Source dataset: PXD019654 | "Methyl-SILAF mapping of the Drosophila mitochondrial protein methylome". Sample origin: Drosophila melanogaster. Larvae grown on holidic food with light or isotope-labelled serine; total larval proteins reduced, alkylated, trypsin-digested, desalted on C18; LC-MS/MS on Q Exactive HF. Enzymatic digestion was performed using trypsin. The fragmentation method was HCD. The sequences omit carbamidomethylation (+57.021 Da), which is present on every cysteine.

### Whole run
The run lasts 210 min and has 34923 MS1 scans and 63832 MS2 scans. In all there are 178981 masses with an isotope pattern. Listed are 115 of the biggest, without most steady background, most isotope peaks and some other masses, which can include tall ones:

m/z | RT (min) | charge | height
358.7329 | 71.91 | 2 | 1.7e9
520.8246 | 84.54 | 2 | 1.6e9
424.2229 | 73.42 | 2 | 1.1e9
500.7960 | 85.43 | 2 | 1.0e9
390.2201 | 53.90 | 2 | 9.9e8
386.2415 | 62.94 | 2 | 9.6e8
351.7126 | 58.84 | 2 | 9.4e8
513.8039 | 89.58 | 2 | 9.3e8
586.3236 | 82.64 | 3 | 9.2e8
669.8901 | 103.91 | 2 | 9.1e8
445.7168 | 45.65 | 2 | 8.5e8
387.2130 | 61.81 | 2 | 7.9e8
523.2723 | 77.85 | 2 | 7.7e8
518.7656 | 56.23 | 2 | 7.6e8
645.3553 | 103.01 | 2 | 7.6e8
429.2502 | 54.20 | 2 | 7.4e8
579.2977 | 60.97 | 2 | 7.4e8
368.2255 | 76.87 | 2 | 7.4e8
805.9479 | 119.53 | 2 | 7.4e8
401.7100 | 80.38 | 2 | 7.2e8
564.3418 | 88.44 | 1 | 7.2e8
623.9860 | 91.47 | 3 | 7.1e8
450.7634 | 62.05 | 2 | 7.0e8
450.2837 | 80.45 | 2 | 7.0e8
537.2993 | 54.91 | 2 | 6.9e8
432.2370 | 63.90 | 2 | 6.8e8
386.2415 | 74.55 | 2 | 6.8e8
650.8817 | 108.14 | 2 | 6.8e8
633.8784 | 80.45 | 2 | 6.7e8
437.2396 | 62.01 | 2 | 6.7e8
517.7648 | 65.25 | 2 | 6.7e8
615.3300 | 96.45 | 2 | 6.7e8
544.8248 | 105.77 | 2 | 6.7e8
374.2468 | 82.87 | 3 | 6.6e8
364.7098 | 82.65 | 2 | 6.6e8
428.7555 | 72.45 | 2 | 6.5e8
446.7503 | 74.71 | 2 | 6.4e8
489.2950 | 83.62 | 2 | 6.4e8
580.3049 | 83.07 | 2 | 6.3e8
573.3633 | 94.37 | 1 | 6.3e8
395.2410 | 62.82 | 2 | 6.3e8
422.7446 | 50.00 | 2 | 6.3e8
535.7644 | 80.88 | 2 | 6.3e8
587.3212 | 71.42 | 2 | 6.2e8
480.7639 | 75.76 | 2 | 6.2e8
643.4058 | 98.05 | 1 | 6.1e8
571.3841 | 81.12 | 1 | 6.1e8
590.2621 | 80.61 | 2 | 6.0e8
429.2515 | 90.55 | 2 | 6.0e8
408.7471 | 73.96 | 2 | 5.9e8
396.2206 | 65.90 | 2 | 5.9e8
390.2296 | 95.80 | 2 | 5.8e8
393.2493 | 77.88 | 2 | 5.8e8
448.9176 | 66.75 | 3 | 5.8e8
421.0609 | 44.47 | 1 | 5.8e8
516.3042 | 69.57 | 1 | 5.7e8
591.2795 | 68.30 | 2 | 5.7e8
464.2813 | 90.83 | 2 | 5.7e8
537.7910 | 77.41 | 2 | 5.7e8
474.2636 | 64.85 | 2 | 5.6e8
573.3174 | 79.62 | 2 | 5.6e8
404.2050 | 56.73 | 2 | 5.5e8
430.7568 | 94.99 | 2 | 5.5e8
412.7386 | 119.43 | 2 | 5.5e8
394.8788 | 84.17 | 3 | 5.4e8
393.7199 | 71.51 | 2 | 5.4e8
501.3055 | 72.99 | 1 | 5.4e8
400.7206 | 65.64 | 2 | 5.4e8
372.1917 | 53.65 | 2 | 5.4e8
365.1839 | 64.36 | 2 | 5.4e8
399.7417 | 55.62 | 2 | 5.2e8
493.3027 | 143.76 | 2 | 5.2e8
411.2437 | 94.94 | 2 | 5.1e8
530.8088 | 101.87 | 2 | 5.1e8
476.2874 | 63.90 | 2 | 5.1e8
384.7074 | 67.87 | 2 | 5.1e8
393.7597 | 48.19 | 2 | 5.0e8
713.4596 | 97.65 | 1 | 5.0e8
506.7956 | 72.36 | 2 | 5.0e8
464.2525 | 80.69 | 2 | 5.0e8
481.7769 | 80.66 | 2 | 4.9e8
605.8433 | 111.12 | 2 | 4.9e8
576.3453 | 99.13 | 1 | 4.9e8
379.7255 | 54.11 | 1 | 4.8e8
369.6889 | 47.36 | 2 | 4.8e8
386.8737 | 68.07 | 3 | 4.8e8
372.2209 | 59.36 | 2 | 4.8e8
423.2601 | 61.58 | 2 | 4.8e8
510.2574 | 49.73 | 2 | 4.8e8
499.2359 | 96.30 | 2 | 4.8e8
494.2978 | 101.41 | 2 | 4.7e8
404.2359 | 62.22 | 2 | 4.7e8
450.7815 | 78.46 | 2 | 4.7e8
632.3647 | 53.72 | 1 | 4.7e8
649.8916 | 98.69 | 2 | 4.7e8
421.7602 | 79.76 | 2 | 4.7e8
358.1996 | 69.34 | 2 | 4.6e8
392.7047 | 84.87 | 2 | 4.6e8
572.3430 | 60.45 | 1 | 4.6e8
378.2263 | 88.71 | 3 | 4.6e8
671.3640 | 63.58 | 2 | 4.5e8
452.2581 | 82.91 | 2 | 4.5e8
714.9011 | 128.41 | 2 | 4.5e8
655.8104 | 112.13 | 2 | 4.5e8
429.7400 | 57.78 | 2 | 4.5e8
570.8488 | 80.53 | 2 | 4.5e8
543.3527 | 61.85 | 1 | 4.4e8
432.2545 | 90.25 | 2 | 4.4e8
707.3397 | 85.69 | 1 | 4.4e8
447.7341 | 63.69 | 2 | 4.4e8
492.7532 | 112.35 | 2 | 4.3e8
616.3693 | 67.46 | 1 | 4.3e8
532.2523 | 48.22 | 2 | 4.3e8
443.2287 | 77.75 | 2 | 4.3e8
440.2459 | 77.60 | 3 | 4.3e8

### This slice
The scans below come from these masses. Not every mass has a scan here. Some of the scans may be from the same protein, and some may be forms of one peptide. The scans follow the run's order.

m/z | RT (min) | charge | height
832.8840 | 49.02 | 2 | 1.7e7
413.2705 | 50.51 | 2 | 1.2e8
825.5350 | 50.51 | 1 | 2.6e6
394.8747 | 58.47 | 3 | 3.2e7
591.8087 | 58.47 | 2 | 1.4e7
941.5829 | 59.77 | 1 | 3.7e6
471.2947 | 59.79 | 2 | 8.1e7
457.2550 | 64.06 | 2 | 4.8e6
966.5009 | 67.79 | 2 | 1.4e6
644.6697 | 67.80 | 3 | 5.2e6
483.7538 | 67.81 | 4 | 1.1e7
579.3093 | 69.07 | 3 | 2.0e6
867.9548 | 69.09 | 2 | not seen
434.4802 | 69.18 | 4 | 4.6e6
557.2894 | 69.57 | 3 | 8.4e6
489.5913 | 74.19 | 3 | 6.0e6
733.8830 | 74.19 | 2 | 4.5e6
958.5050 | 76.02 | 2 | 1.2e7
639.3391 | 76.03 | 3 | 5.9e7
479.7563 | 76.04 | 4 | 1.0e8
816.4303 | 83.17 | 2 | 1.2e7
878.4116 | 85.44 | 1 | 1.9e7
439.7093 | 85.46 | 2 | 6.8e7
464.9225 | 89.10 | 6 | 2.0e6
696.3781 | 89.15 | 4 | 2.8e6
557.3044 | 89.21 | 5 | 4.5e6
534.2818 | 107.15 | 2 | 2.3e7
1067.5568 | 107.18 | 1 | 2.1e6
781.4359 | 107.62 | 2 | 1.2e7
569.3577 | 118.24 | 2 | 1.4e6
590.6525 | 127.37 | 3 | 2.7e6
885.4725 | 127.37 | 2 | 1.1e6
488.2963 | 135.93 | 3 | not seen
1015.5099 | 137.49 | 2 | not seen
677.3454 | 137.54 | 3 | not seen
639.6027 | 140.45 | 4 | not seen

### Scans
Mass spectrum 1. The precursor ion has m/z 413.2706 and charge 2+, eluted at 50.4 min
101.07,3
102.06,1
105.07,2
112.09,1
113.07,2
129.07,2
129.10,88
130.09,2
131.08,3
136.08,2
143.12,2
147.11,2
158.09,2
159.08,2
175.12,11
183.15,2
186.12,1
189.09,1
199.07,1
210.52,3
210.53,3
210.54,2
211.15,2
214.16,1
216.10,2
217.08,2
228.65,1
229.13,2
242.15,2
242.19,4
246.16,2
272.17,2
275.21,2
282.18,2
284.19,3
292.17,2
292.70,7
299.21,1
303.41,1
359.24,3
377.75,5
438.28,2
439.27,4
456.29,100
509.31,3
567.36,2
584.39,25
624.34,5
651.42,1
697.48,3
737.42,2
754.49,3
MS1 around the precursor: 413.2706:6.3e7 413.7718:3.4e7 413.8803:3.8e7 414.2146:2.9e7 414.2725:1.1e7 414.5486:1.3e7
Peak annotations: {"175.12": "y1", "246.16": "y2", "359.24": "y3", "456.29": "y4", "228.65": "y4++", "584.39": "y5", "292.70": "y5++", "697.48": "y6", "754.49": "y7", "377.75": "y7++", "129.07": "b2", "242.15": "b3", "651.42": "b7", "158.09": "y1-NH3", "229.13": "y2-NH3", "439.27": "y4-NH3", "567.36": "y5-NH3", "284.19": "y5-NH3++", "282.18": "b6-NH3++", "101.07": "a2", "214.16": "a3", "183.15": "internal PL-CO", "211.15": "internal PL", "242.19": "internal IK", "299.21": "internal GIK", "112.09": "R-NH3 immonium"}
Proposed sequence: AGIKPLAR (firm)
Likely interfering peptide: ASQSEIDAYKK, 3+, precursor 413.88. Ions: y1 147.11, b2 159.08, y2 275.21, y3 438.28, y4 509.31, y5 624.34, y6 737.42

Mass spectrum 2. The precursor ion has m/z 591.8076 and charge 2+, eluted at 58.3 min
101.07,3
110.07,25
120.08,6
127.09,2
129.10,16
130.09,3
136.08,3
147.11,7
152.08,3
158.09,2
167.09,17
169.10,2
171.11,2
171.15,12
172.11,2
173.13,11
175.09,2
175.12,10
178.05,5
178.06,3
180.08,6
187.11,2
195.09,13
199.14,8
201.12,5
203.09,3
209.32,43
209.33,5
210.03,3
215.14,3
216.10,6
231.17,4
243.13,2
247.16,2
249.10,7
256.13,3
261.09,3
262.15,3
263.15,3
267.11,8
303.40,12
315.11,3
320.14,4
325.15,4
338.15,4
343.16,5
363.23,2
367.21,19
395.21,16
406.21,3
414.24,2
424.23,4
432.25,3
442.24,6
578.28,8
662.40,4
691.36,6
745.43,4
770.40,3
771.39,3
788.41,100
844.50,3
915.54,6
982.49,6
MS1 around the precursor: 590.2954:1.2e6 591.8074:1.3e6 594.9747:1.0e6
Peak annotations: {"175.12": "y1", "578.28": "y6", "691.36": "y7", "788.41": "y8", "982.49": "y10", "201.12": "b2", "395.21": "b4", "158.09": "y1-NH3", "770.40": "y8-H2O", "771.39": "y8-NH3", "173.13": "a2", "367.21": "a4", "216.10": "internal SGA", "110.07": "H immonium"}
Proposed sequence: SIGHPIGMSGAR (good)

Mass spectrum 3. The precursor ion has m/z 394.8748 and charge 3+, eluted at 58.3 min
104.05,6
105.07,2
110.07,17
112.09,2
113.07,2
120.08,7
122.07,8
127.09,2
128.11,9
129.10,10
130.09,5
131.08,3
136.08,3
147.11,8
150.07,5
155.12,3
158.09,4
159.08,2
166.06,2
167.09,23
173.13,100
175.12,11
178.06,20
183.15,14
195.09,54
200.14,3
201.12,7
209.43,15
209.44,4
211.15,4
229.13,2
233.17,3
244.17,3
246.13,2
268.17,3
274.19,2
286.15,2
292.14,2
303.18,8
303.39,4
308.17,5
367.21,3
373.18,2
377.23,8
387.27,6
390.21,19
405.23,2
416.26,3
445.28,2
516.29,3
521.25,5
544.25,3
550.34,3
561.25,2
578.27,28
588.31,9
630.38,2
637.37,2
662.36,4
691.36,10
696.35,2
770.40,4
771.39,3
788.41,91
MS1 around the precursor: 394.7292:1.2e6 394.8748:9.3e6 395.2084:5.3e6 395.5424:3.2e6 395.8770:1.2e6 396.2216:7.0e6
Same neutral mass as scan 2, at another charge and at about the same time. The peaks in common include that scan's b2, y1, y6, y7 and y8.
Peak annotations: {"175.12": "y1", "303.18": "y3", "390.21": "y4", "521.25": "y5", "578.27": "y6", "691.36": "y7", "788.41": "y8", "201.12": "b2", "662.36": "b7", "158.09": "y1-NH3", "229.13": "y2-NH3", "286.15": "y3-NH3", "373.18": "y4-NH3", "561.25": "y6-NH3", "770.40": "y8-H2O", "771.39": "y8-NH3", "173.13": "a2", "167.09": "internal GH-CO", "183.15": "internal PI-CO", "195.09": "internal GH", "211.15": "internal PI", "268.17": "internal PIG", "292.14": "internal GHP", "308.17": "internal IGH", "405.23": "internal IGHP", "104.05": "M immonium", "110.07": "H immonium", "112.09": "R-NH3 immonium"}
Proposed sequence: SIGHPIGMSGAR (firm)

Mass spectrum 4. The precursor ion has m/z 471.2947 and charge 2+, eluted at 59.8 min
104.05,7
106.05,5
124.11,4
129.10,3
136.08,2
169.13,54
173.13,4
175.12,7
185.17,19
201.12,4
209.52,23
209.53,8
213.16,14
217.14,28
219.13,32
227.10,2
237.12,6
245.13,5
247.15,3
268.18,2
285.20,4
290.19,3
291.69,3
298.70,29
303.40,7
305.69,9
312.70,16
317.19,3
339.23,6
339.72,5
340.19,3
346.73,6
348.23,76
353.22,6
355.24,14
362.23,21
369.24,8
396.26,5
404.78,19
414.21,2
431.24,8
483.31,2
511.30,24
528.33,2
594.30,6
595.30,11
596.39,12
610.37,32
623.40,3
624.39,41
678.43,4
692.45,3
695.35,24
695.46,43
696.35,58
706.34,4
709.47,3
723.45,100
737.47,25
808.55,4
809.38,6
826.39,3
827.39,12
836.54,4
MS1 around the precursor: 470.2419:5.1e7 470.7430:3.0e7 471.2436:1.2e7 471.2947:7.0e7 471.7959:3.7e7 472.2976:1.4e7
Peak annotations: {"106.05": "y1", "219.13": "y2", "285.20": "b2", "511.30": "b4", "624.39": "b5", "312.70": "b5++", "723.45": "b6", "362.23": "b6++", "836.54": "b7", "201.12": "y2-H2O", "268.18": "b2-NH3", "247.15": "b4-H2O++", "353.22": "b6-H2O++", "483.31": "a4", "596.39": "a5", "695.46": "a6", "808.55": "a7", "340.19": "internal PEI"}
Proposed sequence: RKPEIVIS (good)

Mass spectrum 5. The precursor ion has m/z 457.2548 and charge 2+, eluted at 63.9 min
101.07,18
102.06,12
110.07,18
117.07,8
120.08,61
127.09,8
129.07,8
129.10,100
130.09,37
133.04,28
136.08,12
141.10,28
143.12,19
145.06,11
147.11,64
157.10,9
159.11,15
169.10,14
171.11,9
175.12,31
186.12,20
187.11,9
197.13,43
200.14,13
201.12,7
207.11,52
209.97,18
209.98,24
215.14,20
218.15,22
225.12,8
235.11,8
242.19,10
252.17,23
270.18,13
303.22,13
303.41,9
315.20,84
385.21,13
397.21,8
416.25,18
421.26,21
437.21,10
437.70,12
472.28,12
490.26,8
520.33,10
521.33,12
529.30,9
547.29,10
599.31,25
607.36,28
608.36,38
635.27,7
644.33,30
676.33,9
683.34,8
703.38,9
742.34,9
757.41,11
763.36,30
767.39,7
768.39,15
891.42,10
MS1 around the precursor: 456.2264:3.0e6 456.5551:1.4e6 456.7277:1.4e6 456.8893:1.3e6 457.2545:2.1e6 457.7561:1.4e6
Peak annotations: {"147.11": "y1", "218.15": "y2", "315.20": "y3", "529.30": "y5", "644.33": "y6", "757.41": "y7", "157.10": "b1", "270.18": "b2", "385.21": "b3", "599.31": "b5", "130.09": "y1-NH3", "200.14": "y2-H2O", "201.12": "y2-NH3", "252.17": "b2-H2O", "129.10": "a1", "242.19": "a2"}
Proposed sequence: [+27.9949]-KLDVDPAK (good)

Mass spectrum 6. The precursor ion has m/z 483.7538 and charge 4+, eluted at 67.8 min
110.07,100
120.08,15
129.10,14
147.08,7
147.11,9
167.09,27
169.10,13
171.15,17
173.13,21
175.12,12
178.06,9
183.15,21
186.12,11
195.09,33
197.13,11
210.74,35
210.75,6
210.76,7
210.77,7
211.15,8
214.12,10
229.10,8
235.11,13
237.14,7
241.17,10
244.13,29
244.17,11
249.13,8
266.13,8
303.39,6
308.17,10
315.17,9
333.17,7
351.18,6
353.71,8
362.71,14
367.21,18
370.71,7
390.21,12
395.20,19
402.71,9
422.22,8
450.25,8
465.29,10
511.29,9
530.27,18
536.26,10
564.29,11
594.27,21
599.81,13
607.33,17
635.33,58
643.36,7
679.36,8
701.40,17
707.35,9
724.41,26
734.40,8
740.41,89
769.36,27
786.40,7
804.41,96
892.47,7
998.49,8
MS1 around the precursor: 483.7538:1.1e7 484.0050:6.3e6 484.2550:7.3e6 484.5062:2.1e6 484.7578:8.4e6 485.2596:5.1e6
Peak annotations: {"175.12": "y1", "390.21": "y4", "594.27": "y6", "707.35": "y7", "804.41": "y8", "402.71": "y8++", "998.49": "y10", "599.81": "y12++", "214.12": "b2", "450.25": "b4", "564.29": "b6", "635.33": "b7", "734.40": "b8", "530.27": "y6-CH4SO", "643.36": "y7-CH4SO", "740.41": "y8-CH4SO", "786.40": "y8-H2O", "370.71": "y8-CH4SO++", "186.12": "a2", "607.33": "a7", "308.17": "internal IGH", "315.17": "internal GAVS", "351.18": "internal NVH", "395.20": "internal SIGH", "110.07": "H immonium"}
Proposed sequence: VNVHGGAVSIGHPIGM[+15.9949]SGAR (firm)

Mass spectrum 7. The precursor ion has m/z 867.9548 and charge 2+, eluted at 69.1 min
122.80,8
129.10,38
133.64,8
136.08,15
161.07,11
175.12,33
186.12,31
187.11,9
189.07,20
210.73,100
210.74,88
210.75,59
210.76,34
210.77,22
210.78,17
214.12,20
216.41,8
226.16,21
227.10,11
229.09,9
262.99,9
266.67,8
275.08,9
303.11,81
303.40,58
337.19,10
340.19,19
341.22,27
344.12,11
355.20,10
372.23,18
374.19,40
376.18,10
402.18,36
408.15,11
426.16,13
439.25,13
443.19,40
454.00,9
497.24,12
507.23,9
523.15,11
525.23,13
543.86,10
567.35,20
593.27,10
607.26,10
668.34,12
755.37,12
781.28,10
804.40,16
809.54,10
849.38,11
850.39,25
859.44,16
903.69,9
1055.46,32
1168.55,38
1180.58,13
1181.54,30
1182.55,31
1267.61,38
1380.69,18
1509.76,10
Peak annotations: {"175.12": "y1", "1055.46": "y8", "1168.55": "y9", "1267.61": "y10", "1380.69": "y11", "1509.76": "y12", "755.37": "y12++", "226.16": "b2", "355.20": "b3", "567.35": "b5", "337.19": "b3-H2O", "859.44": "p-NH3++", "136.08": "Y immonium"}
Proposed sequence: KPEIVISEDEEYKR (good)

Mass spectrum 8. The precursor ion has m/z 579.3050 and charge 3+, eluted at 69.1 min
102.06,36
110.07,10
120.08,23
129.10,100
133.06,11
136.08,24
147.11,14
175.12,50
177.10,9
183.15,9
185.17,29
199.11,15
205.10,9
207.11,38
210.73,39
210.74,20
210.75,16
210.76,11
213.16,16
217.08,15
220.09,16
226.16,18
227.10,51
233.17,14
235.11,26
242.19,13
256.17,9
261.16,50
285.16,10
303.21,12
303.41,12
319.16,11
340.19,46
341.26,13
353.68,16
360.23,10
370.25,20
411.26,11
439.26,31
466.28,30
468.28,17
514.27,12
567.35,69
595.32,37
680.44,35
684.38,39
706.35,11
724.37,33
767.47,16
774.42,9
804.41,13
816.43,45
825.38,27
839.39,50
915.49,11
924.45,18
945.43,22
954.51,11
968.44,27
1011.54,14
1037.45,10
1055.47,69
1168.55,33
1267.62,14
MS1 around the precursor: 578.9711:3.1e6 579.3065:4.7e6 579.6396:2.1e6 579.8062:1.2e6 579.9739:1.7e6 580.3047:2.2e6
Peak annotations: {"175.12": "y1", "303.21": "y2", "466.28": "y3", "595.32": "y4", "724.37": "y5", "839.39": "y6", "968.44": "y7", "1055.47": "y8", "1168.55": "y9", "1267.62": "y10", "226.16": "b2", "468.28": "b4", "567.35": "b5", "680.44": "b6", "767.47": "b7", "1011.54": "b9", "706.35": "y5-H2O", "353.68": "y5-H2O++", "1037.45": "y8-H2O", "340.19": "internal PEI", "439.26": "internal PEIV", "102.06": "E immonium", "136.08": "Y immonium"}
Proposed sequence: KPEIVISEDEEYKR at M+1 (firm)

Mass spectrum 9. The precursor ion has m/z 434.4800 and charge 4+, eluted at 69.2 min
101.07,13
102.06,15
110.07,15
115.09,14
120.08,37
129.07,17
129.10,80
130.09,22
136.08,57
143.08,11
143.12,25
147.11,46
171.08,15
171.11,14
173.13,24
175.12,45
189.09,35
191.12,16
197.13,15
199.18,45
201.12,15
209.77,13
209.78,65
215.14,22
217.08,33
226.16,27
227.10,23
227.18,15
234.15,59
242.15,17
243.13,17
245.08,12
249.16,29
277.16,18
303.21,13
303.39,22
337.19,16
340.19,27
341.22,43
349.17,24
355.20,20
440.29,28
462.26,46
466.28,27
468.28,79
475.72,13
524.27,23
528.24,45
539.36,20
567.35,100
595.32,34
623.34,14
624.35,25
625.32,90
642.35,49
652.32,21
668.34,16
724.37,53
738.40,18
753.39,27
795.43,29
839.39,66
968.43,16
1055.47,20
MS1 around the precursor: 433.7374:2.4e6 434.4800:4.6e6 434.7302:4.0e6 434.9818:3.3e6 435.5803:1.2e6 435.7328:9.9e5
The same neutral mass as scan 7, in a different charge state and at about the same time. Recurring here: that scan's b2, b3, b5, y1 and y8.
Peak annotations: {"175.12": "y1", "303.21": "y2", "466.28": "y3", "595.32": "y4", "724.37": "y5", "839.39": "y6", "968.43": "y7", "1055.47": "y8", "528.24": "y8++", "226.16": "b2", "355.20": "b3", "468.28": "b4", "567.35": "b5", "475.72": "y7-H2O++", "337.19": "b3-H2O", "440.29": "a4", "539.36": "a5", "340.19": "internal PEI", "102.06": "E immonium", "136.08": "Y immonium"}
Proposed sequence: KPEIVISEDEEYKR (firm)

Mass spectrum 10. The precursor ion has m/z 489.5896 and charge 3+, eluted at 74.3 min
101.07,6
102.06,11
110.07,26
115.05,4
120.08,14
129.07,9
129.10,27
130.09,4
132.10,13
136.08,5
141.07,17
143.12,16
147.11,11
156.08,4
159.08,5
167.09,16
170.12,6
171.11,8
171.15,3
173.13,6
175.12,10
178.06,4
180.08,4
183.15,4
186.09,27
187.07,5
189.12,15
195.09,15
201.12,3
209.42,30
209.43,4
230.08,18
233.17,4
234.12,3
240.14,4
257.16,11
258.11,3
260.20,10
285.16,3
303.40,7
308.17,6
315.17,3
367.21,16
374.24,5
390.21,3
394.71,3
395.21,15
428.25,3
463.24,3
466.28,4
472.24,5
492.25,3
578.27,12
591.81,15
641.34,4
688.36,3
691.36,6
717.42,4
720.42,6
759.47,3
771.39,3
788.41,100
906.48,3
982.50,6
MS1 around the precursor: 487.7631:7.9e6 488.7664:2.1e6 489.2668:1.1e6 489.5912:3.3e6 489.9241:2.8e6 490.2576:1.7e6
Relative to scan 3, this peptide measures about 284.14 Da heavier. Shared peaks include scan 3's y1, y4, y6, y7 and y8.
Peak annotations: {"175.12": "y1", "390.21": "y4", "578.27": "y6", "691.36": "y7", "788.41": "y8", "394.71": "y8++", "463.24": "y9++", "982.50": "y10", "591.81": "y12++", "641.34": "y13++", "115.05": "b2", "186.09": "b3", "285.16": "b4", "771.39": "y8-NH3", "257.16": "a4", "308.17": "internal IGH", "315.17": "internal GAVS", "395.21": "internal SIGH", "110.07": "H immonium"}
Proposed sequence: GGAVSIGHPIGMSGAR (firm)

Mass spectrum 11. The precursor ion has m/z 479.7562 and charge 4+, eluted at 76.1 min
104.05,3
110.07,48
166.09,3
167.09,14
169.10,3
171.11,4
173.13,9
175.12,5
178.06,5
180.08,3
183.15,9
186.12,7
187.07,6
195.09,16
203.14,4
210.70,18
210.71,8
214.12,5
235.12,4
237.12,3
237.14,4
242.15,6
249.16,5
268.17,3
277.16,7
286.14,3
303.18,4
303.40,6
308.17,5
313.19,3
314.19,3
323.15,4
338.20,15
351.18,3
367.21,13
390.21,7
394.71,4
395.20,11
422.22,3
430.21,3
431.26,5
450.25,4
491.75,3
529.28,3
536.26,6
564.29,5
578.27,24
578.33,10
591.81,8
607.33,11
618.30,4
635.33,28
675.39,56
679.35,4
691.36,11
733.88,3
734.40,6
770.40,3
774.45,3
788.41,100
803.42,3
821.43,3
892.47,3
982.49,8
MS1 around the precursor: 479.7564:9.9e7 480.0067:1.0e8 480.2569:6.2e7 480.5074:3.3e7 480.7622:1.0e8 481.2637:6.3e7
Relative to scan 6, the neutral mass is about 15.99 Da lighter. The peaks in common include that scan's b2, b4, b6, b7, b8, y1 and y4. Shifted by that mass, divided by the ion's charge: that scan's y6 to 578.27, y7 to 691.36, y8 to 788.41, y8++ to 394.71, y10 to 982.49.
Peak annotations: {"175.12": "y1", "303.18": "y3", "390.21": "y4", "578.27": "y6", "691.36": "y7", "788.41": "y8", "394.71": "y8++", "982.49": "y10", "491.75": "y10++", "591.81": "y12++", "733.88": "y16++", "214.12": "b2", "313.19": "b3", "450.25": "b4", "564.29": "b6", "635.33": "b7", "734.40": "b8", "821.43": "b9", "770.40": "y8-H2O", "618.30": "b7-NH3", "803.42": "b9-H2O", "186.12": "a2", "607.33": "a7", "167.09": "internal HG-CO", "171.11": "internal AV", "195.09": "internal HG", "235.12": "internal HP", "237.14": "internal VH", "268.17": "internal PIG", "308.17": "internal IGH", "323.15": "internal HGGA", "351.18": "internal NVH", "395.20": "internal SIGH", "104.05": "M immonium", "110.07": "H immonium"}
Proposed sequence: VNVHGGAVSIGHPIGMSGAR (firm)

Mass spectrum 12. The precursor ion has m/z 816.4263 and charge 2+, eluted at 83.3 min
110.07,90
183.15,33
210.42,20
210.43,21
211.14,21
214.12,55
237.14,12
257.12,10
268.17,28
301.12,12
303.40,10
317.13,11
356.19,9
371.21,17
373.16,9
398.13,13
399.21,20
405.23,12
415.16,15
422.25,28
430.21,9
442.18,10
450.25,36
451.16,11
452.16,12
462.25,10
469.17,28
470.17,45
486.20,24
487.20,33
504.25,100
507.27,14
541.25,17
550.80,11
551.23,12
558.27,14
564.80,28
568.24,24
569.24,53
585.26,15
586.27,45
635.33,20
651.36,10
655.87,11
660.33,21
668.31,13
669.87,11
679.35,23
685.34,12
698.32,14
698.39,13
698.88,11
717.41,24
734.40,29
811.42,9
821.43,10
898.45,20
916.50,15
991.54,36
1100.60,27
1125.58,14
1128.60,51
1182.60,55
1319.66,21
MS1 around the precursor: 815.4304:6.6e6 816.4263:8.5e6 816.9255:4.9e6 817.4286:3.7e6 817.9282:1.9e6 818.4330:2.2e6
Relative to scan 11, the neutral mass is about 284.16 Da lighter. The peaks in common include scan 11's b2, b4, b7, b8 and b9. Shifted by that mass: scan 11's y8 to 504.25 (y5 here).
Peak annotations: {"504.25": "y5", "811.42": "y8", "898.45": "y9", "1125.58": "y12", "1182.60": "y13", "1319.66": "y14", "660.33": "y14++", "214.12": "b2", "450.25": "b4", "507.27": "b5", "635.33": "b7", "734.40": "b8", "821.43": "b9", "991.54": "b11", "1128.60": "b12", "564.80": "b12++", "669.87": "b14++", "916.50": "b10-H2O", "422.25": "a4", "1100.60": "a12", "183.15": "internal PI-CO", "211.14": "internal PI", "237.14": "internal VH", "268.17": "internal PIG", "399.21": "internal PIGM", "405.23": "internal IGHP", "110.07": "H immonium"}
Proposed sequence: VNVHGGAVSIGHPIGMS (firm)

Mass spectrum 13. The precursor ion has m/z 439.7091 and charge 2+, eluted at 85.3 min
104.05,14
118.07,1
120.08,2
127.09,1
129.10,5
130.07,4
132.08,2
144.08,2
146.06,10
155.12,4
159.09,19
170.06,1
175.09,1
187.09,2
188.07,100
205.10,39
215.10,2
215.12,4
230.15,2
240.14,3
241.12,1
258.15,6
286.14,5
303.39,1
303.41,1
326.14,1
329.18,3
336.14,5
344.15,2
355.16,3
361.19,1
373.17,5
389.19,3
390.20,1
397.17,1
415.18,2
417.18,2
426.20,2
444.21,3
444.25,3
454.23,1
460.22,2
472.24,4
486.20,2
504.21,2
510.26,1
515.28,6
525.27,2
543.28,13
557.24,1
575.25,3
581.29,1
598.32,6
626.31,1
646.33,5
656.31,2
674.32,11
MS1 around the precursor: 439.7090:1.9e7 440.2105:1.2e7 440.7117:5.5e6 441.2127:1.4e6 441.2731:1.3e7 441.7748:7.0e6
Peak annotations: {"205.10": "y1", "336.14": "y2", "258.15": "b2", "373.17": "b3", "472.24": "b4", "543.28": "b5", "674.32": "b6", "187.09": "y1-H2O", "240.14": "b2-H2O", "241.12": "b2-NH3", "355.16": "b3-H2O", "454.23": "b4-H2O", "525.27": "b5-H2O", "656.31": "b6-H2O", "230.15": "a2", "444.25": "a4", "515.28": "a5", "646.33": "a6", "286.14": "internal DVA", "326.14": "internal EDV-H2O", "344.15": "internal EDV", "415.18": "internal EDVA", "417.18": "internal DVAM", "104.05": "M immonium", "159.09": "W immonium"}
Proposed sequence: KEDVAMW (firm)

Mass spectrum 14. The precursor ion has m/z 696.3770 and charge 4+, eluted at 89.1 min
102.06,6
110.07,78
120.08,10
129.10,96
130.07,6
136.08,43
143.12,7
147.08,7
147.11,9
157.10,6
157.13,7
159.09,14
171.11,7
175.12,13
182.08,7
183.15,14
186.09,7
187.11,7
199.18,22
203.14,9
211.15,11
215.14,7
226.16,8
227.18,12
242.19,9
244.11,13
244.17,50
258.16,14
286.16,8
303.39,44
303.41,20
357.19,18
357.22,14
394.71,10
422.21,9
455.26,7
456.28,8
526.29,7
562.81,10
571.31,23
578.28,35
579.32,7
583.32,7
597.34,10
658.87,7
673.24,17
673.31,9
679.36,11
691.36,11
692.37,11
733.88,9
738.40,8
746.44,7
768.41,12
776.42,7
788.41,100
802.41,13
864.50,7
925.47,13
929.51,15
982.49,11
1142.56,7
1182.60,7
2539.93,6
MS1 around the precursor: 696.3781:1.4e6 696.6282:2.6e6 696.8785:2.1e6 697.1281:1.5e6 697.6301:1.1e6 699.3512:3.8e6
Compared with scan 11, the neutral mass is about 866.48 Da heavier. The peaks in common include that scan's y1, y6, y7, y8, y8++, y10 and y16++.
Peak annotations: {"175.12": "y1", "578.28": "y6", "691.36": "y7", "788.41": "y8", "394.71": "y8++", "925.47": "y9", "982.49": "y10", "1182.60": "y12", "733.88": "y16++", "802.41": "y17++", "242.19": "b2", "357.22": "b3", "456.28": "b4", "571.31": "b5", "286.16": "b5++", "658.87": "b12++", "929.51": "b19++", "186.09": "internal GGA", "110.07": "H immonium"}
Proposed sequence: KLDVDPAKVNVHGGAVSIGHPIGMSGAR (good)

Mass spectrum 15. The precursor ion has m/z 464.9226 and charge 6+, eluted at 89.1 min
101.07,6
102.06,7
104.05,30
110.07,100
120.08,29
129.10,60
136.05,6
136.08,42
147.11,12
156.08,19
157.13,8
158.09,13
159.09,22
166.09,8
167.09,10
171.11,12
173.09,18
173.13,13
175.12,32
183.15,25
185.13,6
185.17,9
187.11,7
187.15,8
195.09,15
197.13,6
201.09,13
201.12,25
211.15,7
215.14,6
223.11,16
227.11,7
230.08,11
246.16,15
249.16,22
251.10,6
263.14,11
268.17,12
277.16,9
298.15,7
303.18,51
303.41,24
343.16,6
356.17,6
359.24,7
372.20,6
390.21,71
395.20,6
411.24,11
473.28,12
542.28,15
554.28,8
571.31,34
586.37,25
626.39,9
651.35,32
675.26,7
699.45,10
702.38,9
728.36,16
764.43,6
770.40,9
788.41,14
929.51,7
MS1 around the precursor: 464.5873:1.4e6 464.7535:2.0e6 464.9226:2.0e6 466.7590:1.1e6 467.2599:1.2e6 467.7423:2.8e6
Peak annotations: {"175.12": "y1", "246.16": "y2", "303.18": "y3", "390.21": "y4", "788.41": "y8", "571.31": "b5", "929.51": "b19++", "158.09": "y1-NH3", "372.20": "y4-H2O", "770.40": "y8-H2O", "554.28": "b5-NH3", "277.16": "b5-H2O++", "268.17": "internal PIG", "395.20": "internal SIGH", "104.05": "M immonium", "110.07": "H immonium"}
Proposed sequence: KLDVDPAKVNVHGGAVSIGHPIGMSGAR at M+2 (good)

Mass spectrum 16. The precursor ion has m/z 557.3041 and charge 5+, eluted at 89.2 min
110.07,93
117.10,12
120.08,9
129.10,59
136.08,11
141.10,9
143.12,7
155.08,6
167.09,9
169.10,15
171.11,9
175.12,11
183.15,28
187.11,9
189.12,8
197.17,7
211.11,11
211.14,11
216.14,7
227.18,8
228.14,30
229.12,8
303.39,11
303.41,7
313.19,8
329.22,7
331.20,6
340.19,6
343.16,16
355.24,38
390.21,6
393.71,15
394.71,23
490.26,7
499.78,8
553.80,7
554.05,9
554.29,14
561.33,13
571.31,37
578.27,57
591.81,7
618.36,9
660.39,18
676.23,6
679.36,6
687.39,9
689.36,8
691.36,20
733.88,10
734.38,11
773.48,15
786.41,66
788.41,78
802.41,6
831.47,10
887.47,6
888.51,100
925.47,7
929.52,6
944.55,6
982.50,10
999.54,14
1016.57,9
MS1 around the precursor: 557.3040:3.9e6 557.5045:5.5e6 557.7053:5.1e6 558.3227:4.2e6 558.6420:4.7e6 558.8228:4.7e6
The same neutral mass as scan 14, in a different charge state and at about the same time. Shared peaks include that scan's y6, y7, y8, y8++, y9, y10, y16++ and y17++.
Peak annotations: {"175.12": "y1", "390.21": "y4", "578.27": "y6", "691.36": "y7", "788.41": "y8", "394.71": "y8++", "925.47": "y9", "982.50": "y10", "591.81": "y12++", "733.88": "y16++", "802.41": "y17++", "571.31": "b5", "687.39": "b13++", "929.52": "b19++", "340.19": "b3-NH3", "554.29": "b5-NH3", "329.22": "a3", "228.14": "internal GAV", "313.19": "internal VNV", "110.07": "H immonium", "734.38": "y16++ 13C"}
Proposed sequence: KLDVDPAKVNVHGGAVSIGHPIGMSGAR (good)

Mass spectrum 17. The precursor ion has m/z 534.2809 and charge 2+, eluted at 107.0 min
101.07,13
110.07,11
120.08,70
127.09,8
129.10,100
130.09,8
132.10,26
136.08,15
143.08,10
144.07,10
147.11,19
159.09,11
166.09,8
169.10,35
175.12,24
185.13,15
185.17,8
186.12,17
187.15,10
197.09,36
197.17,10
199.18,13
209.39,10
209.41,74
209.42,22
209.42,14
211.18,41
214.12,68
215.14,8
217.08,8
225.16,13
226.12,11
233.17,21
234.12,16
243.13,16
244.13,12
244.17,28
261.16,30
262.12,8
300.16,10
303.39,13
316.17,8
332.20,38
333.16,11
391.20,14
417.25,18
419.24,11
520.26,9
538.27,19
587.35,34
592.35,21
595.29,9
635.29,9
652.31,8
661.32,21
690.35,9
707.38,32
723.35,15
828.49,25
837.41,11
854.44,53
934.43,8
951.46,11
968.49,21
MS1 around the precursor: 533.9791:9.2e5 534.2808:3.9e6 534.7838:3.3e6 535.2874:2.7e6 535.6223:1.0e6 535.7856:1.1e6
Peak annotations: {"132.10": "y1", "592.35": "y5", "707.38": "y6", "854.44": "y7", "968.49": "y8", "214.12": "b2", "243.13": "y2-NH3", "300.16": "y3-NH3", "690.35": "y6-NH3", "837.41": "y7-NH3", "951.46": "y8-NH3", "197.09": "b2-NH3", "186.12": "a2", "333.16": "internal FGQ", "391.20": "internal FDK", "538.27": "internal FDKF", "101.07": "Q immonium", "120.08": "F immonium"}
Proposed sequence: VNFDKFGQL (firm)

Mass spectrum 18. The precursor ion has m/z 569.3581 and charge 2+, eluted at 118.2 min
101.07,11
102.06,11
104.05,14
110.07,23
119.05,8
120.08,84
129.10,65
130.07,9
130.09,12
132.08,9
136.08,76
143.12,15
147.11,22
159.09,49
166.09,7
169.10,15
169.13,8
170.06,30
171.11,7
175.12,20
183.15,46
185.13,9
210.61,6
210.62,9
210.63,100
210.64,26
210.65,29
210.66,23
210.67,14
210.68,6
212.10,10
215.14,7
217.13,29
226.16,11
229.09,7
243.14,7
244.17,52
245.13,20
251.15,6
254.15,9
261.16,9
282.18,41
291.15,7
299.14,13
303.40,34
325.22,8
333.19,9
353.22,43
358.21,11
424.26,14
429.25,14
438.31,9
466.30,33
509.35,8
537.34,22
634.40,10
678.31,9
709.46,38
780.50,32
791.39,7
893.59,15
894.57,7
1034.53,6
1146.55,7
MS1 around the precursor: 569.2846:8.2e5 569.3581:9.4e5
Peak annotations: {"147.11": "y1", "244.17": "y2", "709.46": "y7", "780.50": "y8", "893.59": "y9", "245.13": "b2", "358.21": "b3", "429.25": "b4", "129.10": "y1-H2O", "130.09": "y1-NH3", "226.16": "y2-H2O", "217.13": "a2", "282.18": "internal PIA", "353.22": "internal IAPA", "466.30": "internal PALAI", "120.08": "F immonium"}
Proposed sequence: FPIAPALAIPK (firm)

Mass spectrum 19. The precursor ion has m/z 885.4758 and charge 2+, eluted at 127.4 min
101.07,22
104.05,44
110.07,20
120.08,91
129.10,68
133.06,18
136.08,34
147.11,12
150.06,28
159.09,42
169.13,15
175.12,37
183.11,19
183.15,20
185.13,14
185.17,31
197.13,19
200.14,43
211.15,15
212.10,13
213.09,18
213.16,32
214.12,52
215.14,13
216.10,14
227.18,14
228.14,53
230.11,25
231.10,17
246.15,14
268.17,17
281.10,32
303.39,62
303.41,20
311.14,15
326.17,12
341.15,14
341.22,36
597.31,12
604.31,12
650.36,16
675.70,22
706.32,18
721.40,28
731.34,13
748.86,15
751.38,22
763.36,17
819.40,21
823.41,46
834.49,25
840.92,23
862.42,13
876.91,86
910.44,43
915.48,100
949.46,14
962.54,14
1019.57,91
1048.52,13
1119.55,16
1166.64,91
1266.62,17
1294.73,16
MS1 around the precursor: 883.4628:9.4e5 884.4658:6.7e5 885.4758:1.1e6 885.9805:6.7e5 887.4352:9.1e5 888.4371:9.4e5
Against scan 17, the neutral mass is about 702.39 Da heavier. Recurring here: scan 17's b2. Moved by the same mass: that scan's y1 to 834.49 (y7 here), y5 to 1294.73 (y11 here).
Peak annotations: {"175.12": "y1", "650.36": "y5", "721.40": "y6", "834.49": "y7", "962.54": "y8", "1019.57": "y9", "1166.64": "y10", "1294.73": "y11", "214.12": "b2", "604.31": "b5", "751.38": "b6", "101.07": "Q immonium", "120.08": "F immonium"}
Proposed sequence: VNFDKFGQLATVFQR (firm)

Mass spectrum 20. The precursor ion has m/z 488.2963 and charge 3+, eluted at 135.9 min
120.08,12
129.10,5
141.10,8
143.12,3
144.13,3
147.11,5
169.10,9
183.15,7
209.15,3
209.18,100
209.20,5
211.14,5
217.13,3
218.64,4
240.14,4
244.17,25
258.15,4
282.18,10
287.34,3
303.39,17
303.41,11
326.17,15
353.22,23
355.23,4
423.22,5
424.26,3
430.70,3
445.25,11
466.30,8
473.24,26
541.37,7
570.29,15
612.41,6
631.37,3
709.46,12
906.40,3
Compared with scan 18, this peptide measures about 325.17 Da heavier. The peaks in common include that scan's y1, y2 and y7. Shifted by that mass: that scan's b2 to 570.29 (b5 here).
Peak annotations: {"147.11": "y1", "244.17": "y2", "541.37": "y5", "612.41": "y6", "709.46": "y7", "355.23": "y7++", "211.14": "b2", "326.17": "b3", "473.24": "b4", "570.29": "b5", "129.10": "y1-H2O", "183.15": "a2", "445.25": "a4", "240.14": "internal APA", "282.18": "internal PIA", "353.22": "internal IAPA", "466.30": "internal PALAI", "120.08": "F immonium"}
Proposed sequence: PIDFPIAPALAIPK (firm)

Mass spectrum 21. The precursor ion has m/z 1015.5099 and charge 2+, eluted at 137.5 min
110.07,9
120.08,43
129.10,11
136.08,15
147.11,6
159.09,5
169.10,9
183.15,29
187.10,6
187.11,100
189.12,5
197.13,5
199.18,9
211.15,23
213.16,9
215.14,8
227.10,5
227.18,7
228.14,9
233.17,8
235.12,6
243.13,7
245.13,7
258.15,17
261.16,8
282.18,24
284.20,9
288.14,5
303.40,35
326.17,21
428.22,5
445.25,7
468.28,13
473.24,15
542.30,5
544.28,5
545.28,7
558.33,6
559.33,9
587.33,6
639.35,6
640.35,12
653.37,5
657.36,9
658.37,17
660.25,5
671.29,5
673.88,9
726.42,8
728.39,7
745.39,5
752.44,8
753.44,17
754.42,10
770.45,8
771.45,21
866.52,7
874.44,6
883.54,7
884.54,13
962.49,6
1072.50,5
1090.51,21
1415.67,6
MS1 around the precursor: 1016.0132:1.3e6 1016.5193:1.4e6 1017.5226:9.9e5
Peak annotations: {"187.11": "y2", "258.15": "y3", "468.28": "y5", "213.16": "b2", "284.20": "b3", "559.33": "b5", "745.39": "b7", "874.44": "b8", "1090.51": "b10", "1415.67": "b13", "169.10": "y2-H2O", "542.30": "b5-NH3", "1072.50": "b10-H2O", "282.18": "internal PIA", "326.17": "internal DPI", "473.24": "internal PIDF", "120.08": "F immonium"}
Proposed sequence: IVAFQDAETDPIDFPIAPA (firm)

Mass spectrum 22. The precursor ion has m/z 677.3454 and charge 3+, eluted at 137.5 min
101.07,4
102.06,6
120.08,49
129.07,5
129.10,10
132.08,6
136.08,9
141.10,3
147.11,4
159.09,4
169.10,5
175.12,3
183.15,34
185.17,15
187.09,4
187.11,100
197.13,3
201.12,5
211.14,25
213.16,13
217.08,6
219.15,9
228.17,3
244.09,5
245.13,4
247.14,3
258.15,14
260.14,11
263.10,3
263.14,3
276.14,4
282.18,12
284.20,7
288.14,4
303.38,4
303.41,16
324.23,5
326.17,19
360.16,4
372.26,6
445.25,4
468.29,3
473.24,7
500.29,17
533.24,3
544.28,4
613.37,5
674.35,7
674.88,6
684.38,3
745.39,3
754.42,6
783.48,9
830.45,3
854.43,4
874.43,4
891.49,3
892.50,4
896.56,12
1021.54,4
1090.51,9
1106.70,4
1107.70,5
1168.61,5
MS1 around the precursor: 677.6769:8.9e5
The same neutral mass as scan 21, at another charge and at about the same time. Recurring here: that scan's b2, b3, b7, b8, b10, y2, y3 and y5.
Peak annotations: {"187.11": "y2", "258.15": "y3", "468.29": "y5", "213.16": "b2", "284.20": "b3", "674.35": "b6", "745.39": "b7", "874.43": "b8", "1090.51": "b10", "169.10": "y2-H2O", "185.17": "a2", "282.18": "internal PIA", "326.17": "internal DPI", "360.16": "internal DFP", "473.24": "internal PIDF", "101.07": "Q immonium", "102.06": "E immonium", "120.08": "F immonium"}
Proposed sequence: IVAFQDAETDPIDFPIAPA (firm)

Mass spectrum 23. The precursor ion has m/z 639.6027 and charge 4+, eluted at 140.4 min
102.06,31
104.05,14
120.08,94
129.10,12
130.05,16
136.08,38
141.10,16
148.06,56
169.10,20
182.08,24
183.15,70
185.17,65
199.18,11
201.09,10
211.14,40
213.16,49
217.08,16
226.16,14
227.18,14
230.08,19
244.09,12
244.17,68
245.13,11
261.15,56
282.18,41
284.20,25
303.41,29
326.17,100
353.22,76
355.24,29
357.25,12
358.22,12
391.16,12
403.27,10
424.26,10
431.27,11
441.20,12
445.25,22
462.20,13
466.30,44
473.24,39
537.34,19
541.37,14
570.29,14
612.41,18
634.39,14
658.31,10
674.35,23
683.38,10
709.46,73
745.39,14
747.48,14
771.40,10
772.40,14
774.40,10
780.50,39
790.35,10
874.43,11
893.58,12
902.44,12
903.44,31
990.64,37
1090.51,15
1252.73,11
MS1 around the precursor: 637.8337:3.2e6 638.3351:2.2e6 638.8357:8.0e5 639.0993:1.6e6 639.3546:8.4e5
Peak annotations: {"244.17": "y2", "357.25": "y3", "541.37": "y5", "612.41": "y6", "709.46": "y7", "355.24": "y7++", "780.50": "y8", "893.58": "y9", "990.64": "y10", "1252.73": "y12", "213.16": "b2", "284.20": "b3", "431.27": "b4", "674.35": "b6", "745.39": "b7", "874.43": "b8", "1090.51": "b10", "129.10": "y1-H2O", "226.16": "y2-H2O", "185.17": "a2", "403.27": "a4", "282.18": "internal PIA", "326.17": "internal DPI", "353.22": "internal IAPA", "358.22": "internal FPI", "391.16": "internal FQD", "441.20": "internal DPID", "462.20": "internal AFQD", "466.30": "internal PALAI", "473.24": "internal PIDF", "570.29": "internal PIDFP", "683.38": "internal PIDFPI", "102.06": "E immonium", "120.08": "F immonium"}
Proposed sequence: IVAFQDAETDPIDFPIAPALAIPK at M+3 (firm)

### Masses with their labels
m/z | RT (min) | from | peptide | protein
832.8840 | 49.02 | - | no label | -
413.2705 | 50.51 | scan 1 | AGIKPLAR | Acat1
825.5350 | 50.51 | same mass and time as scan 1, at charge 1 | AGIKPLAR | Acat1
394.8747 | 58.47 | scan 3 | SIGHPIGMSGAR | Acat1
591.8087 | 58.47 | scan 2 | SIGHPIGMSGAR | Acat1
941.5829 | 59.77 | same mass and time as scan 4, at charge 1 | RKPEIVIS | Acat1
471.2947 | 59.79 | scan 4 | RKPEIVIS | Acat1
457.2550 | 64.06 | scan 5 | [+27.9949]-KLDVDPAK | Acat1
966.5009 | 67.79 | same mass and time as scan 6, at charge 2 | VNVHGGAVSIGHPIGM[+15.9949]SGAR | Acat1
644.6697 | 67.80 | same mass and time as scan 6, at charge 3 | VNVHGGAVSIGHPIGM[+15.9949]SGAR | Acat1
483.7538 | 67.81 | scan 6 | VNVHGGAVSIGHPIGM[+15.9949]SGAR | Acat1
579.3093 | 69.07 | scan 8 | KPEIVISEDEEYKR at M+1 | Acat1
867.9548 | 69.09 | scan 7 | KPEIVISEDEEYKR | Acat1
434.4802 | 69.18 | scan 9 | KPEIVISEDEEYKR | Acat1
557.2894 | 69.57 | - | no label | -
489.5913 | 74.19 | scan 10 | GGAVSIGHPIGMSGAR | Acat1
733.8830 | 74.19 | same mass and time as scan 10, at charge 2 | GGAVSIGHPIGMSGAR | Acat1
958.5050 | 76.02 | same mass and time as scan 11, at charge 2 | VNVHGGAVSIGHPIGMSGAR | Acat1
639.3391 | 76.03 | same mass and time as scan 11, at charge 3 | VNVHGGAVSIGHPIGMSGAR | Acat1
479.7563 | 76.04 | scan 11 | VNVHGGAVSIGHPIGMSGAR | Acat1
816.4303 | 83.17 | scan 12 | VNVHGGAVSIGHPIGMS | Acat1
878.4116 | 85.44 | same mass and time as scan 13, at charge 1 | KEDVAMW | Acat1
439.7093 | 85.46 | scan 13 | KEDVAMW | Acat1
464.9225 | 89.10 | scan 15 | KLDVDPAKVNVHGGAVSIGHPIGMSGAR at M+2 | Acat1
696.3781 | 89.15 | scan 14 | KLDVDPAKVNVHGGAVSIGHPIGMSGAR | Acat1
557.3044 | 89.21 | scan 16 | KLDVDPAKVNVHGGAVSIGHPIGMSGAR | Acat1
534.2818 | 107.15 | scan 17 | VNFDKFGQL | Acat1
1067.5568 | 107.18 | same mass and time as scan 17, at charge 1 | VNFDKFGQL | Acat1
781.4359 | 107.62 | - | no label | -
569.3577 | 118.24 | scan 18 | FPIAPALAIPK | Acat1
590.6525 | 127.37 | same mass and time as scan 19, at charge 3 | VNFDKFGQLATVFQR | Acat1
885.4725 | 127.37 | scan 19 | VNFDKFGQLATVFQR | Acat1
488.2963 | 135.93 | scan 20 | PIDFPIAPALAIPK | Acat1
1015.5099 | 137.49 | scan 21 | IVAFQDAETDPIDFPIAPA | Acat1
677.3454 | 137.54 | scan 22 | IVAFQDAETDPIDFPIAPA | Acat1
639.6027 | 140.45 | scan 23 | IVAFQDAETDPIDFPIAPALAIPK at M+3 | Acat1

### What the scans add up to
- Scans 1, 2, 3, 4, 5, 6, 7, 8, 9, 10, 11, 12, 13, 14, 15, 16, 17, 18, 19, 20, 21, 22 and 23: 16 peptides of Acetyl-CoA acetyltransferase 1, isoform A (Acat1, Q9W3N9). These scans cover residues 227-256, 287-318, 327-333 and 349-376 of its 410 residues.